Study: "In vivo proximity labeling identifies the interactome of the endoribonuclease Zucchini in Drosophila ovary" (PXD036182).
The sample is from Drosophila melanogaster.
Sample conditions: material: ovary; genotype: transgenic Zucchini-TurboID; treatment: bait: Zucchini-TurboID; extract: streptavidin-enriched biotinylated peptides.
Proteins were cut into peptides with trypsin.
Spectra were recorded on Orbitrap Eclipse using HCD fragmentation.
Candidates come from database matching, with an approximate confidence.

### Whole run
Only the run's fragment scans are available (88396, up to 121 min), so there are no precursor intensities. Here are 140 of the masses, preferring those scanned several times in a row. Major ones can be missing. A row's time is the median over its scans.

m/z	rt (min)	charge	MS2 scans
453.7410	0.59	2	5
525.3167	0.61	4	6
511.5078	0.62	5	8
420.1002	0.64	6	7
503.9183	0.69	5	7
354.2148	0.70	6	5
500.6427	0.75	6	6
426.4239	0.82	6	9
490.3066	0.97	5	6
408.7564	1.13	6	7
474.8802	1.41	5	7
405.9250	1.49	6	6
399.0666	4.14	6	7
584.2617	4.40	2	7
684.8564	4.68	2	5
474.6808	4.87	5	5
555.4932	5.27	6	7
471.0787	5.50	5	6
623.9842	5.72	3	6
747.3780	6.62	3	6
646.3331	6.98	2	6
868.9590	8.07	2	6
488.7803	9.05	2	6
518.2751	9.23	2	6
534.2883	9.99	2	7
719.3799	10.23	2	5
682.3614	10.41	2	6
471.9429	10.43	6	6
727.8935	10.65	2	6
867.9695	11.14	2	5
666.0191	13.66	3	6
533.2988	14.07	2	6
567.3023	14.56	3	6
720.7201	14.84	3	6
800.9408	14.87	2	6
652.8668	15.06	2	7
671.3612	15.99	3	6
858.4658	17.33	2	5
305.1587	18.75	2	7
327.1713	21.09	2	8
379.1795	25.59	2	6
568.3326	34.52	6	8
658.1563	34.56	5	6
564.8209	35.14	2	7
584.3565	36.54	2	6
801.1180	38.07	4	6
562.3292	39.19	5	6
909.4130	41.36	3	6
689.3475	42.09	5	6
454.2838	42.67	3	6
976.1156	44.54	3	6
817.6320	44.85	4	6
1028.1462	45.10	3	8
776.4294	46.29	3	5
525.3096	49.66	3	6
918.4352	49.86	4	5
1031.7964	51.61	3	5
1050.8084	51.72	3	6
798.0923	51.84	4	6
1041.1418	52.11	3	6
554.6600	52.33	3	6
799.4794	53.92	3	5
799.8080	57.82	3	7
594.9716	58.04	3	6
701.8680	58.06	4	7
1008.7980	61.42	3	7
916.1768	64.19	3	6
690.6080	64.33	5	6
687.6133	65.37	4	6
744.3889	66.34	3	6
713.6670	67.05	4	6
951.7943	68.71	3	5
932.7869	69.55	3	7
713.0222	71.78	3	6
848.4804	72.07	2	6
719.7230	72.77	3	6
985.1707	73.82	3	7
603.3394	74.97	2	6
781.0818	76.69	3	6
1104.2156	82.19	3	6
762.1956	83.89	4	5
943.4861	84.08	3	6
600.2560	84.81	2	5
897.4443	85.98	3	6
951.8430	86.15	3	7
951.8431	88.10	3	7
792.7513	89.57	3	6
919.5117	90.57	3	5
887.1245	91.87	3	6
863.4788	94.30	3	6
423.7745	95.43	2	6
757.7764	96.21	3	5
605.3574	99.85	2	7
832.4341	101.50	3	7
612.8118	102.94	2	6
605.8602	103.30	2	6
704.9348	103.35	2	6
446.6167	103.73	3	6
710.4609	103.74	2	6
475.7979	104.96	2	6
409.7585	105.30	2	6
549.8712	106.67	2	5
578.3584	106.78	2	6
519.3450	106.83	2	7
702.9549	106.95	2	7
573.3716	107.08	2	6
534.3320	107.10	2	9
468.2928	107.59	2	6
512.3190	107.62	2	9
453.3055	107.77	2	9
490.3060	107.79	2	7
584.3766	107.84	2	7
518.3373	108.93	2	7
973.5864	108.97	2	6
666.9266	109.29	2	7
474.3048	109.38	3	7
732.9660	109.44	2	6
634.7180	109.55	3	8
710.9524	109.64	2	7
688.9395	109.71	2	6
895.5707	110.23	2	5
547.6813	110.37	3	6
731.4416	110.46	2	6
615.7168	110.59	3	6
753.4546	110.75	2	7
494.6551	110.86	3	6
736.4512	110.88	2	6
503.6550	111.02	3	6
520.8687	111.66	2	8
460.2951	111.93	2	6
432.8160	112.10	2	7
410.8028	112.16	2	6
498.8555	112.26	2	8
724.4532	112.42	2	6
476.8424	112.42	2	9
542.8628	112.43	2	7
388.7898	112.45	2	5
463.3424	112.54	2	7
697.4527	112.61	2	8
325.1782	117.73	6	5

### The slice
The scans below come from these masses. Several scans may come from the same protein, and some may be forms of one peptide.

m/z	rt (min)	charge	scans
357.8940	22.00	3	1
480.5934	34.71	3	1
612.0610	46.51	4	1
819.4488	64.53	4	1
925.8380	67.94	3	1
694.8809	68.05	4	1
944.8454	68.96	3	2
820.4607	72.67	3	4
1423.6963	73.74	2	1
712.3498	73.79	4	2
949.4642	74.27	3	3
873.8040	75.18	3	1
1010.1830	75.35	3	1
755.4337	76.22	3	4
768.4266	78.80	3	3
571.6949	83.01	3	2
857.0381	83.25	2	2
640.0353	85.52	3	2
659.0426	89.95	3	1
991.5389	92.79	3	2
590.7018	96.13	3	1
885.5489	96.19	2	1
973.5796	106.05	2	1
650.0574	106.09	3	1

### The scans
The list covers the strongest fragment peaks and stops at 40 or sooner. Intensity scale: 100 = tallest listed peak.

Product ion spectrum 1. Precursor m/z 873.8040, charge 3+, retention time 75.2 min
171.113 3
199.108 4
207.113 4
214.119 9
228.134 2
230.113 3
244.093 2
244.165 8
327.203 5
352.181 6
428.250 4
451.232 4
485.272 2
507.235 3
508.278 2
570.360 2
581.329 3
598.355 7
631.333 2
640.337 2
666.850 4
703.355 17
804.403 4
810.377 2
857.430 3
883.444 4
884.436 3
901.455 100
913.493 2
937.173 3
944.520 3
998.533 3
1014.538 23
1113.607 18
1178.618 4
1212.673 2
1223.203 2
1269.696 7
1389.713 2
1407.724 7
Candidates:
1. VNLTGIFQAAYTAGVVLPTPVATC[+57.0215]R (prob. 0.99)
Protein: Glycylpeptide N-tetradecanoyltransferase (Nmt, O61613)
Marked peaks: 901.455 y8 | 1014.538 y9 | 1113.607 y10 | 703.355 y6 | 214.119 b2 | 1269.696 y12 | 598.355 b6 | 1407.724 b14 | 352.181 y6^2+ | 327.203 b3 | 883.444 y8-18 | 1178.618 b11 | 451.232 y8^2+ | 804.403 y7 | 199.108 int(PT) | 428.250 b4 | 581.329 b6-17 | 507.235 y4 | 884.436 y8-17 | 998.533 b10-17 | 944.520 b9 | 171.113 int(GI) | 230.113 int(TAG) | 1389.713 b14-18 | 228.134 int(NL) | 570.360 a6 | 1212.673 y11 | 485.272 b5

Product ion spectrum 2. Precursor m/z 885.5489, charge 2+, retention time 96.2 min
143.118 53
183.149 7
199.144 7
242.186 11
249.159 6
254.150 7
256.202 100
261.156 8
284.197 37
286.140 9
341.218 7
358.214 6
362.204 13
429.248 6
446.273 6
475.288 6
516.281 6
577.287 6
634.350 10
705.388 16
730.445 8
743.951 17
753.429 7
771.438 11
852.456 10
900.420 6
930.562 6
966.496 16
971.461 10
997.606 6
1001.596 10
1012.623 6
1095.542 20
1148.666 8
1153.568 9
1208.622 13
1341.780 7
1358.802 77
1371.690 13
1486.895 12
Candidates:
1. [+57.0215]-ILKPLFASIAALITNK (prob. 0.65)
Protein: Importin-9 (Ipo9, Q9VGP4), if the peptide is right
Marked peaks: 256.202 a2 | 1358.802 y13 | 143.118 a1 | 284.197 b2 | 743.951 y14^2+ | 362.204 y3 | 1486.895 y14 | 242.186 int(LK) | 1001.596 y10 | 730.445 y7 | 1148.666 y11 | 261.156 y2 | 1341.780 y13-17 | 475.288 y4 | 930.562 y9 | 429.248 int(PLFA) | 516.281 int(PLFAS) | 358.214 int(PLF)

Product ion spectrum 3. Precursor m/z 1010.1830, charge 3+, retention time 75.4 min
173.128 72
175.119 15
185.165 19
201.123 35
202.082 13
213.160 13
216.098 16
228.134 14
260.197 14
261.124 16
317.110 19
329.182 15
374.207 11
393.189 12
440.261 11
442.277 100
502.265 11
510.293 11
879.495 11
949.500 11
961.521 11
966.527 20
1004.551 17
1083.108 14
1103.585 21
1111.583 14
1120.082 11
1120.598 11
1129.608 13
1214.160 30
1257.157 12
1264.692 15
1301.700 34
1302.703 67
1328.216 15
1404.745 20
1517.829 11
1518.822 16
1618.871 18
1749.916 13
Candidates:
1. SISNDSSVQTLFMTLTSLHSQQLSYIK (prob. 0.90)
Protein: Hepatocyte growth factor-regulated tyrosine kinase substrate (Hrs, Q960X8)
Marked peaks: 173.128 a2 | 201.123 b2 | 1103.585 y9 | 966.527 y8 | 1404.745 y12 | 317.110 int(SND) | 1618.871 y14 | 1518.822 y13 M+1 | 329.182 int(VQT) | 260.197 y2 | 1111.583 y19-17^2+ | 1749.916 y15 | 510.293 y4 | 949.500 y8-17 | 879.495 y7 | 1120.082 y19^2+ | 1517.829 y13

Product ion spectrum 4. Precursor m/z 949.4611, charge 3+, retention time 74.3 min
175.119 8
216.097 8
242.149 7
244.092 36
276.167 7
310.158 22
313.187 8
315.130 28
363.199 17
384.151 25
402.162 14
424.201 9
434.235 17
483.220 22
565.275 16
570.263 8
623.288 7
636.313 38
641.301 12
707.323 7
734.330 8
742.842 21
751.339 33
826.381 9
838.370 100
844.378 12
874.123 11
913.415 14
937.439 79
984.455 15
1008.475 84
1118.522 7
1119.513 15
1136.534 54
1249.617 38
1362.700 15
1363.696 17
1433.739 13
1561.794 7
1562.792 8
Candidates:
1. NEASVSANASK[+226.0776]QALLQAVSDAMASTR (prob. 0.90)
Protein: Glycylpeptide N-tetradecanoyltransferase (Nmt, O61613)
Marked peaks: 838.370 y8 | 1008.475 y10 | 937.439 y9 | 1136.534 y11 | 1249.617 y12 | 636.313 y6 | 244.092 b2 | 751.339 y7 | 315.130 b3 | 384.151 b4-18 | 483.220 b5-18 | 742.842 b13^2+ | 1363.696 y13 M+1 | 434.235 y4 | 363.199 y3 | 565.275 y5 | 1119.513 y11-17 | 1362.700 y13 | 402.162 b4 | 1433.739 y14 | 844.378 b9 | 734.330 b13-17^2+ | 313.187 int(QAL) | 175.119 y1 | 216.097 a2 | 1562.792 y15 M+1 | 242.149 int(LQ) | 276.167 y2 | 707.323 b12^2+ | 1118.522 y11-18 | 1561.794 y15

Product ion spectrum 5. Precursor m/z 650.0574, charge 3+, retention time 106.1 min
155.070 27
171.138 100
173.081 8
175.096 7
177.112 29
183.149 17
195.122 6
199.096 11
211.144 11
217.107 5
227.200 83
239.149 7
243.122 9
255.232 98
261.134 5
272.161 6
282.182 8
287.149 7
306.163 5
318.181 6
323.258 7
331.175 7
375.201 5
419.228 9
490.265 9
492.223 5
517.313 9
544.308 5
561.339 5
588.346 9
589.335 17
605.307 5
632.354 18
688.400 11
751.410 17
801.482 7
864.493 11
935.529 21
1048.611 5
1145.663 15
Candidates:
1. TGLFAVVLPIALYAWALK isolated at M+2 (prob. 0.99)
Protein: NADH dehydrogenase [ubiquinone] 1 beta subcomplex subunit 4 (ND-B15, Q6IDF5)
Marked peaks: 935.529 y8 | 751.410 y6 | 589.335 b6 | 1145.663 y10 | 688.400 b7 | 864.493 y7 | 490.265 b5 | 419.228 b4 | 517.313 y4 | 588.346 y5 | 282.182 int(PIA) | 801.482 b8 | 318.181 int(GLF) | 272.161 b3 | 1048.611 y9 | 492.223 int(YAWA) | 561.339 a6

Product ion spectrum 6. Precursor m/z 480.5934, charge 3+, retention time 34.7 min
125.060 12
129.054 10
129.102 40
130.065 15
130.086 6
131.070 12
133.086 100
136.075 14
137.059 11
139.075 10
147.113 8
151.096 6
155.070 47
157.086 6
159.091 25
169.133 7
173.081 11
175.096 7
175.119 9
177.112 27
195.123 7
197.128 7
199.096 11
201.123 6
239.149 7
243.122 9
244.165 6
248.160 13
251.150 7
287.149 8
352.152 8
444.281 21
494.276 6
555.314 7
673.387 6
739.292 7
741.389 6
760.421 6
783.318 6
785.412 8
Candidates:
1. KFAFWSTQPVTK (prob. 0.99)
Protein: Glycylpeptide N-tetradecanoyltransferase (Nmt, O61613)
Marked peaks: 129.102 y1-18 | 159.091 Imm-W | 444.281 y4 | 248.160 y2 | 147.113 y1 | 555.314 y5-17 | 673.387 y6 | 494.276 b4 | 760.421 y7 | 130.086 y1-17

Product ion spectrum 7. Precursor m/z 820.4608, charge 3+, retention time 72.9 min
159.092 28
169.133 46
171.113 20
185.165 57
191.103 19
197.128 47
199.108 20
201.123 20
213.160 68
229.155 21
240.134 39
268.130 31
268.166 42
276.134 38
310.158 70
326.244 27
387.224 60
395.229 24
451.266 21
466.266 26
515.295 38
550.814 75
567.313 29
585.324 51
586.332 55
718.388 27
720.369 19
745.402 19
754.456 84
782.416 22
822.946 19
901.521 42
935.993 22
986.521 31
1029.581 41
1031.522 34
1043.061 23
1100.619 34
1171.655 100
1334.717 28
Candidates:
1. RVNLTGIFQAAYTAGVVLPTPVAT (prob. 0.90)
Protein: Glycylpeptide N-tetradecanoyltransferase (Nmt, O61613)
Marked peaks: 1171.655 b11 | 754.456 b7 | 550.814 b10^2+ | 213.160 int(VL) | 387.224 y4 | 185.165 int(VL-28) | 586.332 b11^2+ | 585.324 y6 | 197.128 int(PV) | 169.133 int(PV-28) | 901.521 b8 | 268.166 int(PVA) | 1029.581 b9 | 515.295 b9^2+ | 276.134 int(FQ) | 1100.619 b10 | 567.313 y6-18 | 1334.717 b12 | 718.388 b13^2+ | 466.266 int(PTPVA) | 395.229 int(PTPV) | 782.416 b15^2+ | 451.266 b8^2+ | 199.108 int(PT) | 171.113 int(GI) | 191.103 y2 | 822.946 b16-18^2+

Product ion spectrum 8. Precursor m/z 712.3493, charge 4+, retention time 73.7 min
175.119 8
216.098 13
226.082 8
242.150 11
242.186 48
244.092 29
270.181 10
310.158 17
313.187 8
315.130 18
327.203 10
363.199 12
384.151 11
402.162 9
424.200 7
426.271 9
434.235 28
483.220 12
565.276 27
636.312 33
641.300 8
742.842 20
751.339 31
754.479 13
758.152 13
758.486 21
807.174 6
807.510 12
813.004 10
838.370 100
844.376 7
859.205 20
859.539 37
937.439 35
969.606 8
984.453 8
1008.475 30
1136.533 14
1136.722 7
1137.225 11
The same neutral mass as scan 4, at another charge. Recurring here: that scan's y4, y5, y6, y7, y8, y9, y10 and y11.
Candidates:
1. NEASVSANASK[+226.0776]QALLQAVSDAMASTR (prob. 0.85)
Protein: Glycylpeptide N-tetradecanoyltransferase (Nmt, O61613)
Marked peaks: 838.370 y8 | 937.439 y9 | 636.312 y6 | 751.339 y7 | 1008.475 y10 | 244.092 b2 | 434.235 y4 | 565.276 y5 | 742.842 b13^2+ | 315.130 b3 | 1136.533 y11 | 216.098 a2 | 483.220 b5-18 | 363.199 y3 | 384.151 b4-18 | 242.150 int(LQ) | 426.271 int(QALL) | 402.162 b4 | 313.187 int(QAL) | 226.082 b2-18 | 175.119 y1 | 844.376 b9

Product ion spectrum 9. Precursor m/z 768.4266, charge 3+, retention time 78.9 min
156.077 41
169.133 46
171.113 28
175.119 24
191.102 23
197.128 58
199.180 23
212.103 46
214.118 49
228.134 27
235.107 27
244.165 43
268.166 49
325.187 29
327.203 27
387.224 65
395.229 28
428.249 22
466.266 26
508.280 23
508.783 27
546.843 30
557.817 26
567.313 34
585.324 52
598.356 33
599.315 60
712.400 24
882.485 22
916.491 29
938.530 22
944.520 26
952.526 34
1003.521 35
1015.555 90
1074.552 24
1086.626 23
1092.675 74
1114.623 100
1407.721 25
Compared with scan 7, this peptide measures about 156.10 Da lighter. Recurring here: scan 7's y2, y4 and y6. Moved by the same mass: that scan's b7 to 598.356 (b6 here), b10 to 944.520 (b9 here), b11 to 1015.555 (b10 here).
Candidates:
1. VNLTGIFQAAYTAGVVLPTPVAT (prob. 0.90)
Protein: Glycylpeptide N-tetradecanoyltransferase (Nmt, O61613)
Marked peaks: 1015.555 b10 | 387.224 y4 | 585.324 y6 | 268.166 int(PVA) | 214.118 b2 | 567.313 y6-18 | 598.356 b6 | 395.229 int(PTPV) | 327.203 b3 | 228.134 int(AGV) | 466.266 int(PTPVA) | 944.520 b9 | 1407.721 b14 | 191.102 y2 | 428.249 b4

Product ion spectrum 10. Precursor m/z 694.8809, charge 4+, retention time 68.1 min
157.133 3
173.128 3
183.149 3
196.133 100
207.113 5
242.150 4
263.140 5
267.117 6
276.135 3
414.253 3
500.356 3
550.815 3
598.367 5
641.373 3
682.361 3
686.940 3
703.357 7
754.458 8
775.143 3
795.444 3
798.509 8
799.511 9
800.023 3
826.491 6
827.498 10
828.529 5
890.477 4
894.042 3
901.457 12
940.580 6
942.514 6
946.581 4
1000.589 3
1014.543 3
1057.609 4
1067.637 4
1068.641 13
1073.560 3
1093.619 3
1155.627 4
Candidates:
1. RVNLTGIFQAAYTAGVVLPTPVATC[+57.0215]R isolated at M+1 (prob. 0.60)
Protein: Glycylpeptide N-tetradecanoyltransferase (Nmt, O61613), if the peptide is right
Marked peaks: 901.457 y8 | 754.458 b7 | 703.357 y6 | 1014.543 y9 | 550.815 b10^2+ | 641.373 b6

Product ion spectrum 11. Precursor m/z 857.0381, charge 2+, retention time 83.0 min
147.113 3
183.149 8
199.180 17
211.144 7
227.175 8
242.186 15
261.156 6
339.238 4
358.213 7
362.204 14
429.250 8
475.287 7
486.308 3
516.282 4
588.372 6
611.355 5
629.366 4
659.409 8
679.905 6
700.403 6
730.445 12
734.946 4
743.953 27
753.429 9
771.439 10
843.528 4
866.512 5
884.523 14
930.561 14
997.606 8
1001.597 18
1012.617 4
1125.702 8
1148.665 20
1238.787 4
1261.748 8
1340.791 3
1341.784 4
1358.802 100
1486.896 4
Candidates:
1. ILKPLFASIAALITNK (prob. 0.99)
Protein: Importin-9 (Ipo9, Q9VGP4)
Marked peaks: 1358.802 y13 | 743.953 y14^2+ | 1148.665 y11 | 1001.597 y10 | 199.180 a2 | 242.186 int(LK) | 362.204 y3 | 930.561 y9 | 730.445 y7 | 1261.748 y12 | 227.175 b2 | 1125.702 b11 | 429.250 int(PLFA) | 659.409 y6 | 183.149 int(PL-28) | 475.287 y4 | 358.213 int(PLF) | 211.144 int(PL) | 588.372 y5 | 679.905 y13^2+ | 261.156 y2 | 843.528 y8 | 516.282 int(PLFAS) | 1341.784 y13-17 | 1486.896 y14 | 1238.787 b12 | 734.946 y14-18^2+ | 629.366 int(PLFASI) | 339.238 int(LKP) | 1340.791 y13-18 | 147.113 y1 | 486.308 int(KPLF)

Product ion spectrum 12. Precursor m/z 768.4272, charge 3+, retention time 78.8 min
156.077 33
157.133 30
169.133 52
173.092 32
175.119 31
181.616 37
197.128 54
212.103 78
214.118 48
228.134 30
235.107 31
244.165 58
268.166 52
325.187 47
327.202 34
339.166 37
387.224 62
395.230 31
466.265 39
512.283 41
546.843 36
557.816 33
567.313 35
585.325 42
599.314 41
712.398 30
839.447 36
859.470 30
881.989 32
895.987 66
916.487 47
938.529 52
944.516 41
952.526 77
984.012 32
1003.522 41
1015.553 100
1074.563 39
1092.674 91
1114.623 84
The same precursor as scan 9 and at about the same time. The peaks in common include that scan's b2, b3, b9, b10, y4 and y6.
Candidates:
1. VNLTGIFQAAYTAGVVLPTPVAT (prob. 0.90)
Protein: Glycylpeptide N-tetradecanoyltransferase (Nmt, O61613)
Marked peaks: 1015.553 b10 | 387.224 y4 | 268.166 int(PVA) | 214.118 b2 | 585.325 y6 | 944.516 b9 | 466.265 int(PTPVA) | 567.313 y6-18 | 327.202 b3 | 173.092 y2-18 | 395.230 int(PTPV) | 228.134 int(AGV)

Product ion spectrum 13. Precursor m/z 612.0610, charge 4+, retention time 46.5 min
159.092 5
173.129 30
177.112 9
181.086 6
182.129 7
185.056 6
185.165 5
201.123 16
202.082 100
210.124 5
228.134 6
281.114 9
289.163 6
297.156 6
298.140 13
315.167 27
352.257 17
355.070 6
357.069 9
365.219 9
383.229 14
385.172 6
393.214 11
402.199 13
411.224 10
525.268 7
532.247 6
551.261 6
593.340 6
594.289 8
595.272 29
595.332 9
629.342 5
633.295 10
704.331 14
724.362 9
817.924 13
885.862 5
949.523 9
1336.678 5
Candidates:
1. KVTTMALC[+57.0215]KLFEYGVATQDNR (prob. 0.90)
Protein: Importin-9 (Ipo9, Q9VGP4)
Marked peaks: 704.331 y6 | 633.295 y5 | 289.163 y2 | 532.247 y4

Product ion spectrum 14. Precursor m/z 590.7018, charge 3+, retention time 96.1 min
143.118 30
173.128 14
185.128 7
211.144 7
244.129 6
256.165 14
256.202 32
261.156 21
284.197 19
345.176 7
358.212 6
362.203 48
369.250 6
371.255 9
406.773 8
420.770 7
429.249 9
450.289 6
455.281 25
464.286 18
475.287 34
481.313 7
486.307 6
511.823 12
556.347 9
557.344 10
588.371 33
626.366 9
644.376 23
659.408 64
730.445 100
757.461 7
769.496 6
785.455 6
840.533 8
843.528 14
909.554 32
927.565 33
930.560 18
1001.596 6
Relative to scan 11, this peptide measures about 57.02 Da heavier. The peaks in common include scan 11's y3, y4, y5, y6, y7, y8, y9 and y10. Moved by the same mass: scan 11's b2 to 284.197.
Candidates:
1. [+57.0215]-ILKPLFASIAALITNK (prob. 0.60)
Protein: Importin-9 (Ipo9, Q9VGP4), if the peptide is right
Marked peaks: 730.445 y7 | 659.408 y6 | 362.203 y3 | 475.287 y4 | 927.565 b8 | 588.371 y5 | 256.202 a2 | 909.554 b8-18 | 143.118 a1 | 455.281 b8-18^2+ | 261.156 y2 | 284.197 b2 | 464.286 b8^2+ | 930.560 y9 | 256.165 int(IAA) | 843.528 y8 | 511.823 b9-18^2+ | 429.249 int(PLFA) | 556.347 b10^2+ | 840.533 b7 | 185.128 int(IA) | 345.176 y3-17 | 211.144 int(PL) | 420.770 b7^2+ | 244.129 y2-17 | 486.307 int(KPLF) | 358.212 int(PLF) | 1001.596 y10 | 769.496 b6 | 369.250 int(IAAL)

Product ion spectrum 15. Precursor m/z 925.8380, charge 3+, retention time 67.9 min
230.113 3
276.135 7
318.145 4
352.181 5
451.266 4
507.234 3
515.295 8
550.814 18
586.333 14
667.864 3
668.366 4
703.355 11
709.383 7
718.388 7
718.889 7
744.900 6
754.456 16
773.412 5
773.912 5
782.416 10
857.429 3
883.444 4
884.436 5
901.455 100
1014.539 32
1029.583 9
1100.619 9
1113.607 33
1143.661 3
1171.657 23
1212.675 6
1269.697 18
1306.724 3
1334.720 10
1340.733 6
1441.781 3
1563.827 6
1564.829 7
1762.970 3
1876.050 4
Against scan 1, the neutral mass is about 156.10 Da heavier. The peaks in common include scan 1's y4, y6, y6^2+, y8, y9, y10, y11 and y12. Moved by the same mass: scan 1's b6 to 754.456 (b7 here), b9 to 1100.619 (b10 here), b11 to 1334.720 (b12 here), b14 to 1563.827 (b15 here).
Candidates:
1. RVNLTGIFQAAYTAGVVLPTPVATC[+57.0215]R (prob. 0.99)
Protein: Glycylpeptide N-tetradecanoyltransferase (Nmt, O61613)
Marked peaks: 901.455 y8 | 1113.607 y10 | 1014.539 y9 | 1171.657 b11 | 1269.697 y12 | 550.814 b10^2+ | 754.456 b7 | 586.333 b11^2+ | 703.355 y6 | 782.416 b15^2+ | 1334.720 b12 | 1029.583 b9 | 1100.619 b10 | 515.295 b9^2+ | 709.383 b13-18^2+ | 718.889 b13^2+ M+1 | 718.388 b13^2+ | 276.135 int(FQ) | 1564.829 b15 M+1 | 744.900 b14-18^2+ | 1340.733 y13 | 1563.827 b15 | 1212.675 y11 | 773.912 b15-18^2+ M+1 | 773.412 b15-18^2+ | 352.181 y6^2+ | 884.436 y8-17 | 668.366 b12^2+ M+1 | 451.266 b8^2+ | 883.444 y8-18 | 1441.781 y14 | 667.864 b12^2+ | 1143.661 a11 | 230.113 int(TAG) | 1306.724 a12 | 507.234 y4

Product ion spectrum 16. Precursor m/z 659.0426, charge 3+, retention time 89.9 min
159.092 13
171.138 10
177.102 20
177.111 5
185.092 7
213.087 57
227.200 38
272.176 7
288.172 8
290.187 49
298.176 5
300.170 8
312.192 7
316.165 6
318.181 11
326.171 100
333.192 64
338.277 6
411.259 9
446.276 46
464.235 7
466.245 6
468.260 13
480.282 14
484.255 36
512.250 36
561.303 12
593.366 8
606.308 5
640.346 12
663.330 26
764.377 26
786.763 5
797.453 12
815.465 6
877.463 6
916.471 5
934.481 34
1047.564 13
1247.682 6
Candidates:
1. [+57.0215]-FIPTIVSILGLTGAASTEK (prob. 0.70)
Protein: Importin-9 (Ipo9, Q9VGP4), if the peptide is right
Marked peaks: 290.187 a2 | 934.481 y10 | 764.377 y8 | 663.330 y7 | 177.102 a1 | 1047.564 y11 | 797.453 b7-18 | 318.181 b2 | 411.259 int(PTIV) | 300.170 b2-18 | 464.235 y4 | 312.192 int(IPT) | 877.463 y9 | 1247.682 y13 | 815.465 b7 | 606.308 y6 | 916.471 y10-18

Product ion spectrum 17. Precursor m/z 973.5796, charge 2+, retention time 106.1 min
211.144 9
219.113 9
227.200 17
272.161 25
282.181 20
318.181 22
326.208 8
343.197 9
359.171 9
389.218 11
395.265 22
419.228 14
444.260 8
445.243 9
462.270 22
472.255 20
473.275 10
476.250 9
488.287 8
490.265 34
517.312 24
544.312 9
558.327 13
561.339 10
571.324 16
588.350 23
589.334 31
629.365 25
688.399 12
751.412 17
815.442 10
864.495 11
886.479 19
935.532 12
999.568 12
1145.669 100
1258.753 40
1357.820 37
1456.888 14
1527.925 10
Candidates:
1. TGLFAVVLPIALYAWALK (prob. 0.99)
Protein: NADH dehydrogenase [ubiquinone] 1 beta subcomplex subunit 4 (ND-B15, Q6IDF5)
Marked peaks: 1145.669 y10 | 1258.753 y11 | 1357.820 y12 | 490.265 b5 | 589.334 b6 | 272.161 b3 | 629.365 int(PIALYA) | 517.312 y4 | 588.350 y5 | 462.270 a5 | 318.181 int(GLF) | 395.265 int(LPIA) | 472.255 b5-18 | 282.181 int(PIA) | 751.412 y6 | 571.324 b6-18 | 1456.888 y13 | 419.228 b4 | 558.327 int(PIALY) | 688.399 b7 | 935.532 y8 | 864.495 y7 | 389.218 int(GLFA) | 1527.925 y14 | 561.339 a6 | 219.113 int(FA) | 211.144 int(LP)

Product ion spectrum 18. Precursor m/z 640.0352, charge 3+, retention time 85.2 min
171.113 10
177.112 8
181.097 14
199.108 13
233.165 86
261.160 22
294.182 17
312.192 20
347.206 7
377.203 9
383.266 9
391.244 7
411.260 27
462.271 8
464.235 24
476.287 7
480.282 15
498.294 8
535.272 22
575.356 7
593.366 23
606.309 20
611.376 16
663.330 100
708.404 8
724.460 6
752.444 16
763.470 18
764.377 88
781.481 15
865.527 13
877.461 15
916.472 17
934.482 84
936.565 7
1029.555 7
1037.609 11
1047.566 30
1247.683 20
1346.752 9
Candidates:
1. FIPTIVSILGLTGAASTEK (prob. 0.99)
Protein: Importin-9 (Ipo9, Q9VGP4)
Marked peaks: 663.330 y7 | 764.377 y8 | 233.165 a2 | 934.482 y10 | 1047.566 y11 | 411.260 int(PTIV) | 464.235 y4 | 535.272 y5 | 261.160 b2 | 312.192 int(IPT) | 1247.683 y13 | 606.309 y6 | 294.182 int(IPT-18) | 916.472 y10-18 | 611.376 int(PTIVSI) | 877.461 y9 | 181.097 int(PT-18) | 199.108 int(PT) | 171.113 int(LG) | 377.203 y3 | 1346.752 y14 | 498.294 int(PTIVS) | 1029.555 y11-18
Probably mixed in: AAVTAIGFILFR/2 at m/z 639.88, with 752.444 y6 | 865.527 y7 | 936.565 y8 | 1037.609 y9

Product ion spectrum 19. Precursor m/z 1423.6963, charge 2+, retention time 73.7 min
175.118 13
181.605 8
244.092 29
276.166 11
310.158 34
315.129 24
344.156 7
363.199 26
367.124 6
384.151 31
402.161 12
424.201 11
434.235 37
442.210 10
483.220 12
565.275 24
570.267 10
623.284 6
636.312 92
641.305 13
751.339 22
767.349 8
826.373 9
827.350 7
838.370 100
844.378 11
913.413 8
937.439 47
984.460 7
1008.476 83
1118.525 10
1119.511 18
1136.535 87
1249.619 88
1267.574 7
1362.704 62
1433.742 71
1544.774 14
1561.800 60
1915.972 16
Same neutral mass as scan 8, at another charge and at about the same time. Shared peaks include that scan's y4, y5, y6, y7, y8, y9, y10 and y11.
Candidates:
1. NEASVSANASK[+226.0776]QALLQAVSDAMASTR (prob. 0.90)
Protein: Glycylpeptide N-tetradecanoyltransferase (Nmt, O61613)
Marked peaks: 838.370 y8 | 636.312 y6 | 1249.619 y12 | 1136.535 y11 | 1008.476 y10 | 1433.742 y14 | 1362.704 y13 | 1561.800 y15 | 937.439 y9 | 434.235 y4 | 384.151 b4-18 | 244.092 b2 | 363.199 y3 | 565.275 y5 | 315.129 b3 | 751.339 y7 | 1119.511 y11-17 | 1915.972 y16 | 1544.774 y15-17 | 641.305 int(ASK[+226.0776]Q) | 175.118 y1 | 402.161 b4 | 483.220 b5-18 | 276.166 y2 | 424.201 int(SK[+226.0776]-18) | 844.378 b9 | 442.210 int(SK[+226.0776]) | 1118.525 y11-18 | 570.267 int(SK[+226.0776]Q) | 826.373 b9-18 | 1267.574 b11-18 | 827.350 b9-17 | 344.156 int(SANA)

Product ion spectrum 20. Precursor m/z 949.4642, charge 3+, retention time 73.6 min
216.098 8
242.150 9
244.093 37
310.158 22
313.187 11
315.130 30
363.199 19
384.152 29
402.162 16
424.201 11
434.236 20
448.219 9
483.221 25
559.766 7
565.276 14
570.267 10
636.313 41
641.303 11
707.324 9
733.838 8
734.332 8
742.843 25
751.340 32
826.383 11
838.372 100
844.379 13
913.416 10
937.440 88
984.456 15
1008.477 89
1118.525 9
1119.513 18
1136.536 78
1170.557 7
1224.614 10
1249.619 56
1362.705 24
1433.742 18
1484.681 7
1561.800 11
Same neutral mass as scan 8, in a different charge state and at about the same time. Recurring here: that scan's y4, y5, y6, y7, y8, y9, y10 and y11.
Candidates:
1. NEASVSANASK[+226.0776]QALLQAVSDAMASTR (prob. 0.90)
Protein: Glycylpeptide N-tetradecanoyltransferase (Nmt, O61613)
Marked peaks: 838.372 y8 | 1008.477 y10 | 937.440 y9 | 1136.536 y11 | 1249.619 y12 | 636.313 y6 | 244.093 b2 | 751.340 y7 | 315.130 b3 | 384.152 b4-18 | 483.221 b5-18 | 742.843 b13^2+ | 1362.705 y13 | 434.236 y4 | 363.199 y3 | 1119.513 y11-17 | 1433.742 y14 | 402.162 b4 | 565.276 y5 | 844.379 b9 | 313.187 int(QAL) | 1561.800 y15 | 570.267 int(SK[+226.0776]Q) | 242.150 int(LQ) | 707.324 b12^2+ | 1118.525 y11-18 | 216.098 a2 | 734.332 b13-17^2+ | 733.838 b13-18^2+ | 1484.681 b13 | 559.766 y11-18^2+

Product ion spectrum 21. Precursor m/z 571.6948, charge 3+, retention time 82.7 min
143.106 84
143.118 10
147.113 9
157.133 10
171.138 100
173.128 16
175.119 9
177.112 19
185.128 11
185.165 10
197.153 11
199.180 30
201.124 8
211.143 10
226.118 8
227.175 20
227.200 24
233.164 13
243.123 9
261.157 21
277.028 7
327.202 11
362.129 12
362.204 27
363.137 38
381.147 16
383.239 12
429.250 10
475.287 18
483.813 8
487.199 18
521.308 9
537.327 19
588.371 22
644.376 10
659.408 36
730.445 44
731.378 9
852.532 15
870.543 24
The same neutral mass as scan 11, at another charge and at about the same time. Shared peaks include scan 11's b2, y1, y2, y3, y4, y5, y6 and y7.
Candidates:
1. ILKPLFASIAALITNK (prob. 0.99)
Protein: Importin-9 (Ipo9, Q9VGP4)
Marked peaks: 730.445 y7 | 659.408 y6 | 199.180 a2 | 362.204 y3 | 870.543 b8 | 588.371 y5 | 261.157 y2 | 227.175 b2 | 475.287 y4 | 852.532 b8-18 | 429.250 int(PLFA) | 147.113 y1

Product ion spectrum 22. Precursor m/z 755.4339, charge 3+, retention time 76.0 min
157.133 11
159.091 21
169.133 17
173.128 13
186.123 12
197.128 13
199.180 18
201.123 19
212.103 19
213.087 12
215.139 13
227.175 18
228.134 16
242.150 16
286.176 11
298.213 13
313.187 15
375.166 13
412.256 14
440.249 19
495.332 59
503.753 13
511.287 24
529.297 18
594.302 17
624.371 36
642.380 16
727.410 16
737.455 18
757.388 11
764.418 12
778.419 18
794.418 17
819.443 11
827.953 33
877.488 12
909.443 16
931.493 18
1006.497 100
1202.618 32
Candidates: no reliable match

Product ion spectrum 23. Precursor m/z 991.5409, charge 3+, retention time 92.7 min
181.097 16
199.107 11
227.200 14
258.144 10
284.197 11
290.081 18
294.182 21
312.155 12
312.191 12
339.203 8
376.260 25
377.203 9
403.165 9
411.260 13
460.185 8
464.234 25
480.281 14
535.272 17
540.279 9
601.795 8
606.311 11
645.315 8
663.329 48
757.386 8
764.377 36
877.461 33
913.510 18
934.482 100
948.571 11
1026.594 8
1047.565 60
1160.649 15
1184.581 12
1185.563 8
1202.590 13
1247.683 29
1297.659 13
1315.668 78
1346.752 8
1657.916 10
Relative to scan 18, this peptide measures about 1054.52 Da heavier. The peaks in common include that scan's y6, y7, y8, y9, y10, y11, y13 and y14. Shifted by that mass: scan 18's b2 to 1315.668 (b11 here).
Candidates:
1. EC[+57.0215]LGPLQEKFIPTIVSILGLTGAASTEK (prob. 0.99)
Protein: Importin-9 (Ipo9, Q9VGP4)
Marked peaks: 934.482 y10 | 1315.668 b11 | 1047.565 y11 | 663.329 y7 | 764.377 y8 | 877.461 y9 | 1247.683 y13 | 464.234 y4 | 294.182 int(IPT-18) | 290.081 b2 | 535.272 y5 | 181.097 int(PT-18) | 1160.649 y12 | 1297.659 b11-18 | 1202.590 b10 | 411.260 int(PTIV) | 312.191 int(IPT) | 1184.581 b10-18 | 284.197 int(ILG) | 199.107 int(PT) | 606.311 y6 | 258.144 y2-18 | 377.203 y3 | 403.165 b3 | 460.185 b4 | 1185.563 b10-17 | 1346.752 y14 | 601.795 b10^2+ | 339.203 int(PLQ) | 757.386 b13^2+ | 645.315 y7-18

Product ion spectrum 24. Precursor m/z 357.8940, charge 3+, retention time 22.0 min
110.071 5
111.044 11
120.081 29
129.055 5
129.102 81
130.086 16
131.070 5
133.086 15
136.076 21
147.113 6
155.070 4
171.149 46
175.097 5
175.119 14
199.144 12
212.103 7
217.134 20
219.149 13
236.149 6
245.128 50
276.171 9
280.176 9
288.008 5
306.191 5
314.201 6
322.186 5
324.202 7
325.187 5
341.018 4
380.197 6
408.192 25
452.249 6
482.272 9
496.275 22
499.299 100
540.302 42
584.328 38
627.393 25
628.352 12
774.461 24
Candidates:
1. VVVFKPNLR (prob. 0.99)
Protein: Single-stranded DNA-binding protein, mitochondrial (mtSSB, P54622)
Marked peaks: 499.299 y4 | 171.149 a2 | 120.081 Imm-F | 627.393 y5 | 774.461 y6 | 175.119 y1 | 199.144 b2 | 482.272 y4-17 | 314.201 y5^2+ | 325.187 int(PNL)

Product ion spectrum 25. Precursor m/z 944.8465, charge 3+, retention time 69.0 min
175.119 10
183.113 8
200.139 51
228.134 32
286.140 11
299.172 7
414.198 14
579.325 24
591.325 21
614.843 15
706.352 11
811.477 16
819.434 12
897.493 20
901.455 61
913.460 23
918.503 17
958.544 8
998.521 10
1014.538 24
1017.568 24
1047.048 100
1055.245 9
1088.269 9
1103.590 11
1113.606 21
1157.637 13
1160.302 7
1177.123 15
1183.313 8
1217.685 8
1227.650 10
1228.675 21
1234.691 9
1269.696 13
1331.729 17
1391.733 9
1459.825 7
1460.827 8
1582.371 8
Candidates: no peptide assigned

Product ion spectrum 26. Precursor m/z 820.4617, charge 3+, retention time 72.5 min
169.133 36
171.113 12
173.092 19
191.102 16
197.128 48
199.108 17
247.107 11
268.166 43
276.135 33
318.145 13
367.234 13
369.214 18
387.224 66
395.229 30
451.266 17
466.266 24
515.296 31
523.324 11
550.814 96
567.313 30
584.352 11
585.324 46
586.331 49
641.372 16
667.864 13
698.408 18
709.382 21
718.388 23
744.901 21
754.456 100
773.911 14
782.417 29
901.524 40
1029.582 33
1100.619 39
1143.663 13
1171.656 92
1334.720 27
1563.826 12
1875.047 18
The same precursor as scan 7 and at about the same time. The peaks in common include scan 7's b11, b11^2+, b12, b13^2+, b15^2+, y2, y4 and y6.
Candidates:
1. RVNLTGIFQAAYTAGVVLPTPVAT (prob. 0.99)
Protein: Glycylpeptide N-tetradecanoyltransferase (Nmt, O61613)
Marked peaks: 754.456 b7 | 550.814 b10^2+ | 1171.656 b11 | 387.224 y4 | 586.331 b11^2+ | 197.128 int(PV) | 585.324 y6 | 268.166 int(PVA) | 901.524 b8 | 1100.619 b10 | 169.133 int(PV-28) | 276.135 int(FQ) | 1029.582 b9 | 515.296 b9^2+ | 567.313 y6-18 | 395.229 int(PTPV) | 782.417 b15^2+ | 1334.720 b12 | 466.266 int(PTPVA) | 718.388 b13^2+ | 709.382 b13-18^2+ | 744.901 b14-18^2+ | 173.092 y2-18 | 369.214 y4-18 | 698.408 y7 | 1875.047 b18 | 451.266 b8^2+ | 199.108 int(PT) | 641.372 b6 | 191.102 y2 | 1143.663 a11 | 667.864 b12^2+ | 1563.826 b15 | 171.113 int(GI) | 584.352 b5

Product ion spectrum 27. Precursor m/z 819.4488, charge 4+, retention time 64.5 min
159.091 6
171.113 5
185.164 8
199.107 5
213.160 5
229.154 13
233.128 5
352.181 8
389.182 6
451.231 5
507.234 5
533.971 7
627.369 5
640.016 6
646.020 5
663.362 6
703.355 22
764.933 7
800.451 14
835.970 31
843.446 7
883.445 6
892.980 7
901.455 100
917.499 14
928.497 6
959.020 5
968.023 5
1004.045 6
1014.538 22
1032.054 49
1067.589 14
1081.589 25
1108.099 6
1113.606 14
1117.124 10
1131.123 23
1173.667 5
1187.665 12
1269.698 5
Against scan 15, the neutral mass is about 499.27 Da heavier. Recurring here: that scan's y4, y6, y6^2+, y8, y9, y10 and y12. Shifted by that mass, divided by the ion's charge: that scan's b9^2+ to 764.933 (b13^2+ here), b10^2+ to 800.451 (b14^2+ here), b11^2+ to 835.970 (b15^2+ here), b12^2+ to 917.499 (b16^2+ here), b13^2+ to 968.023 (b17^2+ here).
Candidates:
1. EITRRVNLTGIFQAAYTAGVVLPTPVATC[+57.0215]R (prob. 0.90)
Protein: Glycylpeptide N-tetradecanoyltransferase (Nmt, O61613)
Marked peaks: 901.455 y8 | 1032.054 b19^2+ | 835.970 b15^2+ | 1081.589 b20^2+ | 1131.123 b21^2+ | 703.355 y6 | 1014.538 y9 | 1113.606 y10 | 917.499 b16^2+ | 800.451 b14^2+ | 1187.665 b22^2+ | 185.164 int(VL-28) | 352.181 y6^2+ | 533.971 b14^3+ | 764.933 b13^2+ | 883.445 y8-18 | 1269.698 y12 | 968.023 b17^2+ | 451.231 y8^2+ | 507.234 y4 | 959.020 b17-18^2+ | 213.160 int(VL) | 199.107 int(PT) | 171.113 int(GI) | 627.369 b11^2+

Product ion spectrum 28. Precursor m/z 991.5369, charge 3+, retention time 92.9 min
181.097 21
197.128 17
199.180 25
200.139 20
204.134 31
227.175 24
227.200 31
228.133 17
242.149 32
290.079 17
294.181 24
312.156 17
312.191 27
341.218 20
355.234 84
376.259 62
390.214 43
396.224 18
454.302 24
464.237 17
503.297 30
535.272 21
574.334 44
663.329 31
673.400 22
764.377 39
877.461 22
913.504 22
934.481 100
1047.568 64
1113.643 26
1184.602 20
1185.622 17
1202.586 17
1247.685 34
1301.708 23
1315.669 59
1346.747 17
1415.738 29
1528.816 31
Same precursor as scan 23 and at about the same time. Recurring here: that scan's y5, y7, y8, y9, y10, y11, y13 and y14.
Candidates:
1. EC[+57.0215]LGPLQEKFIPTIVSILGLTGAASTEK (prob. 0.90)
Protein: Importin-9 (Ipo9, Q9VGP4)
Marked peaks: 934.481 y10 | 1047.568 y11 | 1315.669 b11 | 764.377 y8 | 1247.685 y13 | 663.329 y7 | 312.191 int(IPT) | 294.181 int(IPT-18) | 877.461 y9 | 535.272 y5 | 396.224 int(GPLQ) | 1202.586 b10 | 1346.747 y14 | 464.237 y4 | 290.079 b2

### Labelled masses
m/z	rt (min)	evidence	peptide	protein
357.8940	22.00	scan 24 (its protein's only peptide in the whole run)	VVVFKPNLR	mtSSB (rests on one peptide)
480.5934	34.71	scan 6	KFAFWSTQPVTK	Nmt
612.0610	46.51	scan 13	KVTTMALC[+57.0215]KLFEYGVATQDNR	Ipo9
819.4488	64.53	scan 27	EITRRVNLTGIFQAAYTAGVVLPTPVATC[+57.0215]R	Nmt
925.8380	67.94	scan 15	RVNLTGIFQAAYTAGVVLPTPVATC[+57.0215]R	Nmt
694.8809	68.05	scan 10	RVNLTGIFQAAYTAGVVLPTPVATC[+57.0215]R isolated at M+1 (uncertain)	Nmt, if the peptide is right
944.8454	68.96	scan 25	not assigned	-
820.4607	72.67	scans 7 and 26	RVNLTGIFQAAYTAGVVLPTPVAT	Nmt
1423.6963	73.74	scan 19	NEASVSANASK[+226.0776]QALLQAVSDAMASTR	Nmt
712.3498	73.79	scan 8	NEASVSANASK[+226.0776]QALLQAVSDAMASTR	Nmt
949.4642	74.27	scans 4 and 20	NEASVSANASK[+226.0776]QALLQAVSDAMASTR	Nmt
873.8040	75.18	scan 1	VNLTGIFQAAYTAGVVLPTPVATC[+57.0215]R	Nmt
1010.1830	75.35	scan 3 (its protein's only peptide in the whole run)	SISNDSSVQTLFMTLTSLHSQQLSYIK	Hrs (rests on one peptide)
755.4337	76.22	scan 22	not assigned	-
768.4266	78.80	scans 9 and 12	VNLTGIFQAAYTAGVVLPTPVAT	Nmt
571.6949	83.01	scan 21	ILKPLFASIAALITNK	Ipo9
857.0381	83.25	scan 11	ILKPLFASIAALITNK	Ipo9
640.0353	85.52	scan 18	FIPTIVSILGLTGAASTEK	Ipo9
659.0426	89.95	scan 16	[+57.0215]-FIPTIVSILGLTGAASTEK (uncertain)	Ipo9, if the peptide is right
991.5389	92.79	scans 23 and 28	EC[+57.0215]LGPLQEKFIPTIVSILGLTGAASTEK	Ipo9
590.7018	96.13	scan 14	[+57.0215]-ILKPLFASIAALITNK (uncertain)	Ipo9, if the peptide is right
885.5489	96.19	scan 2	[+57.0215]-ILKPLFASIAALITNK (uncertain)	Ipo9, if the peptide is right
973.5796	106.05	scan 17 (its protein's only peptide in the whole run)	TGLFAVVLPIALYAWALK	ND-B15 (rests on one peptide)
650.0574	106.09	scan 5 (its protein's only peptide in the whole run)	TGLFAVVLPIALYAWALK isolated at M+2	ND-B15 (rests on one peptide)

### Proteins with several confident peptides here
- Scans 1, 4, 6, 7, 8, 9, 12, 15, 19, 20, 26 and 27: 7 peptides of Glycylpeptide N-tetradecanoyltransferase (Nmt, O61613). These scans cover residues 60-85, 90-101 and 242-271 of its 472 residues. Scan 10 may belong here too.
- Scans 11, 13, 18, 21, 23 and 28: 4 peptides of Importin-9 (Ipo9, Q9VGP4). These scans cover residues 206-221, 631-658 and 848-868 of its 1018 residues. Scans 2, 14 and 16 may belong here too.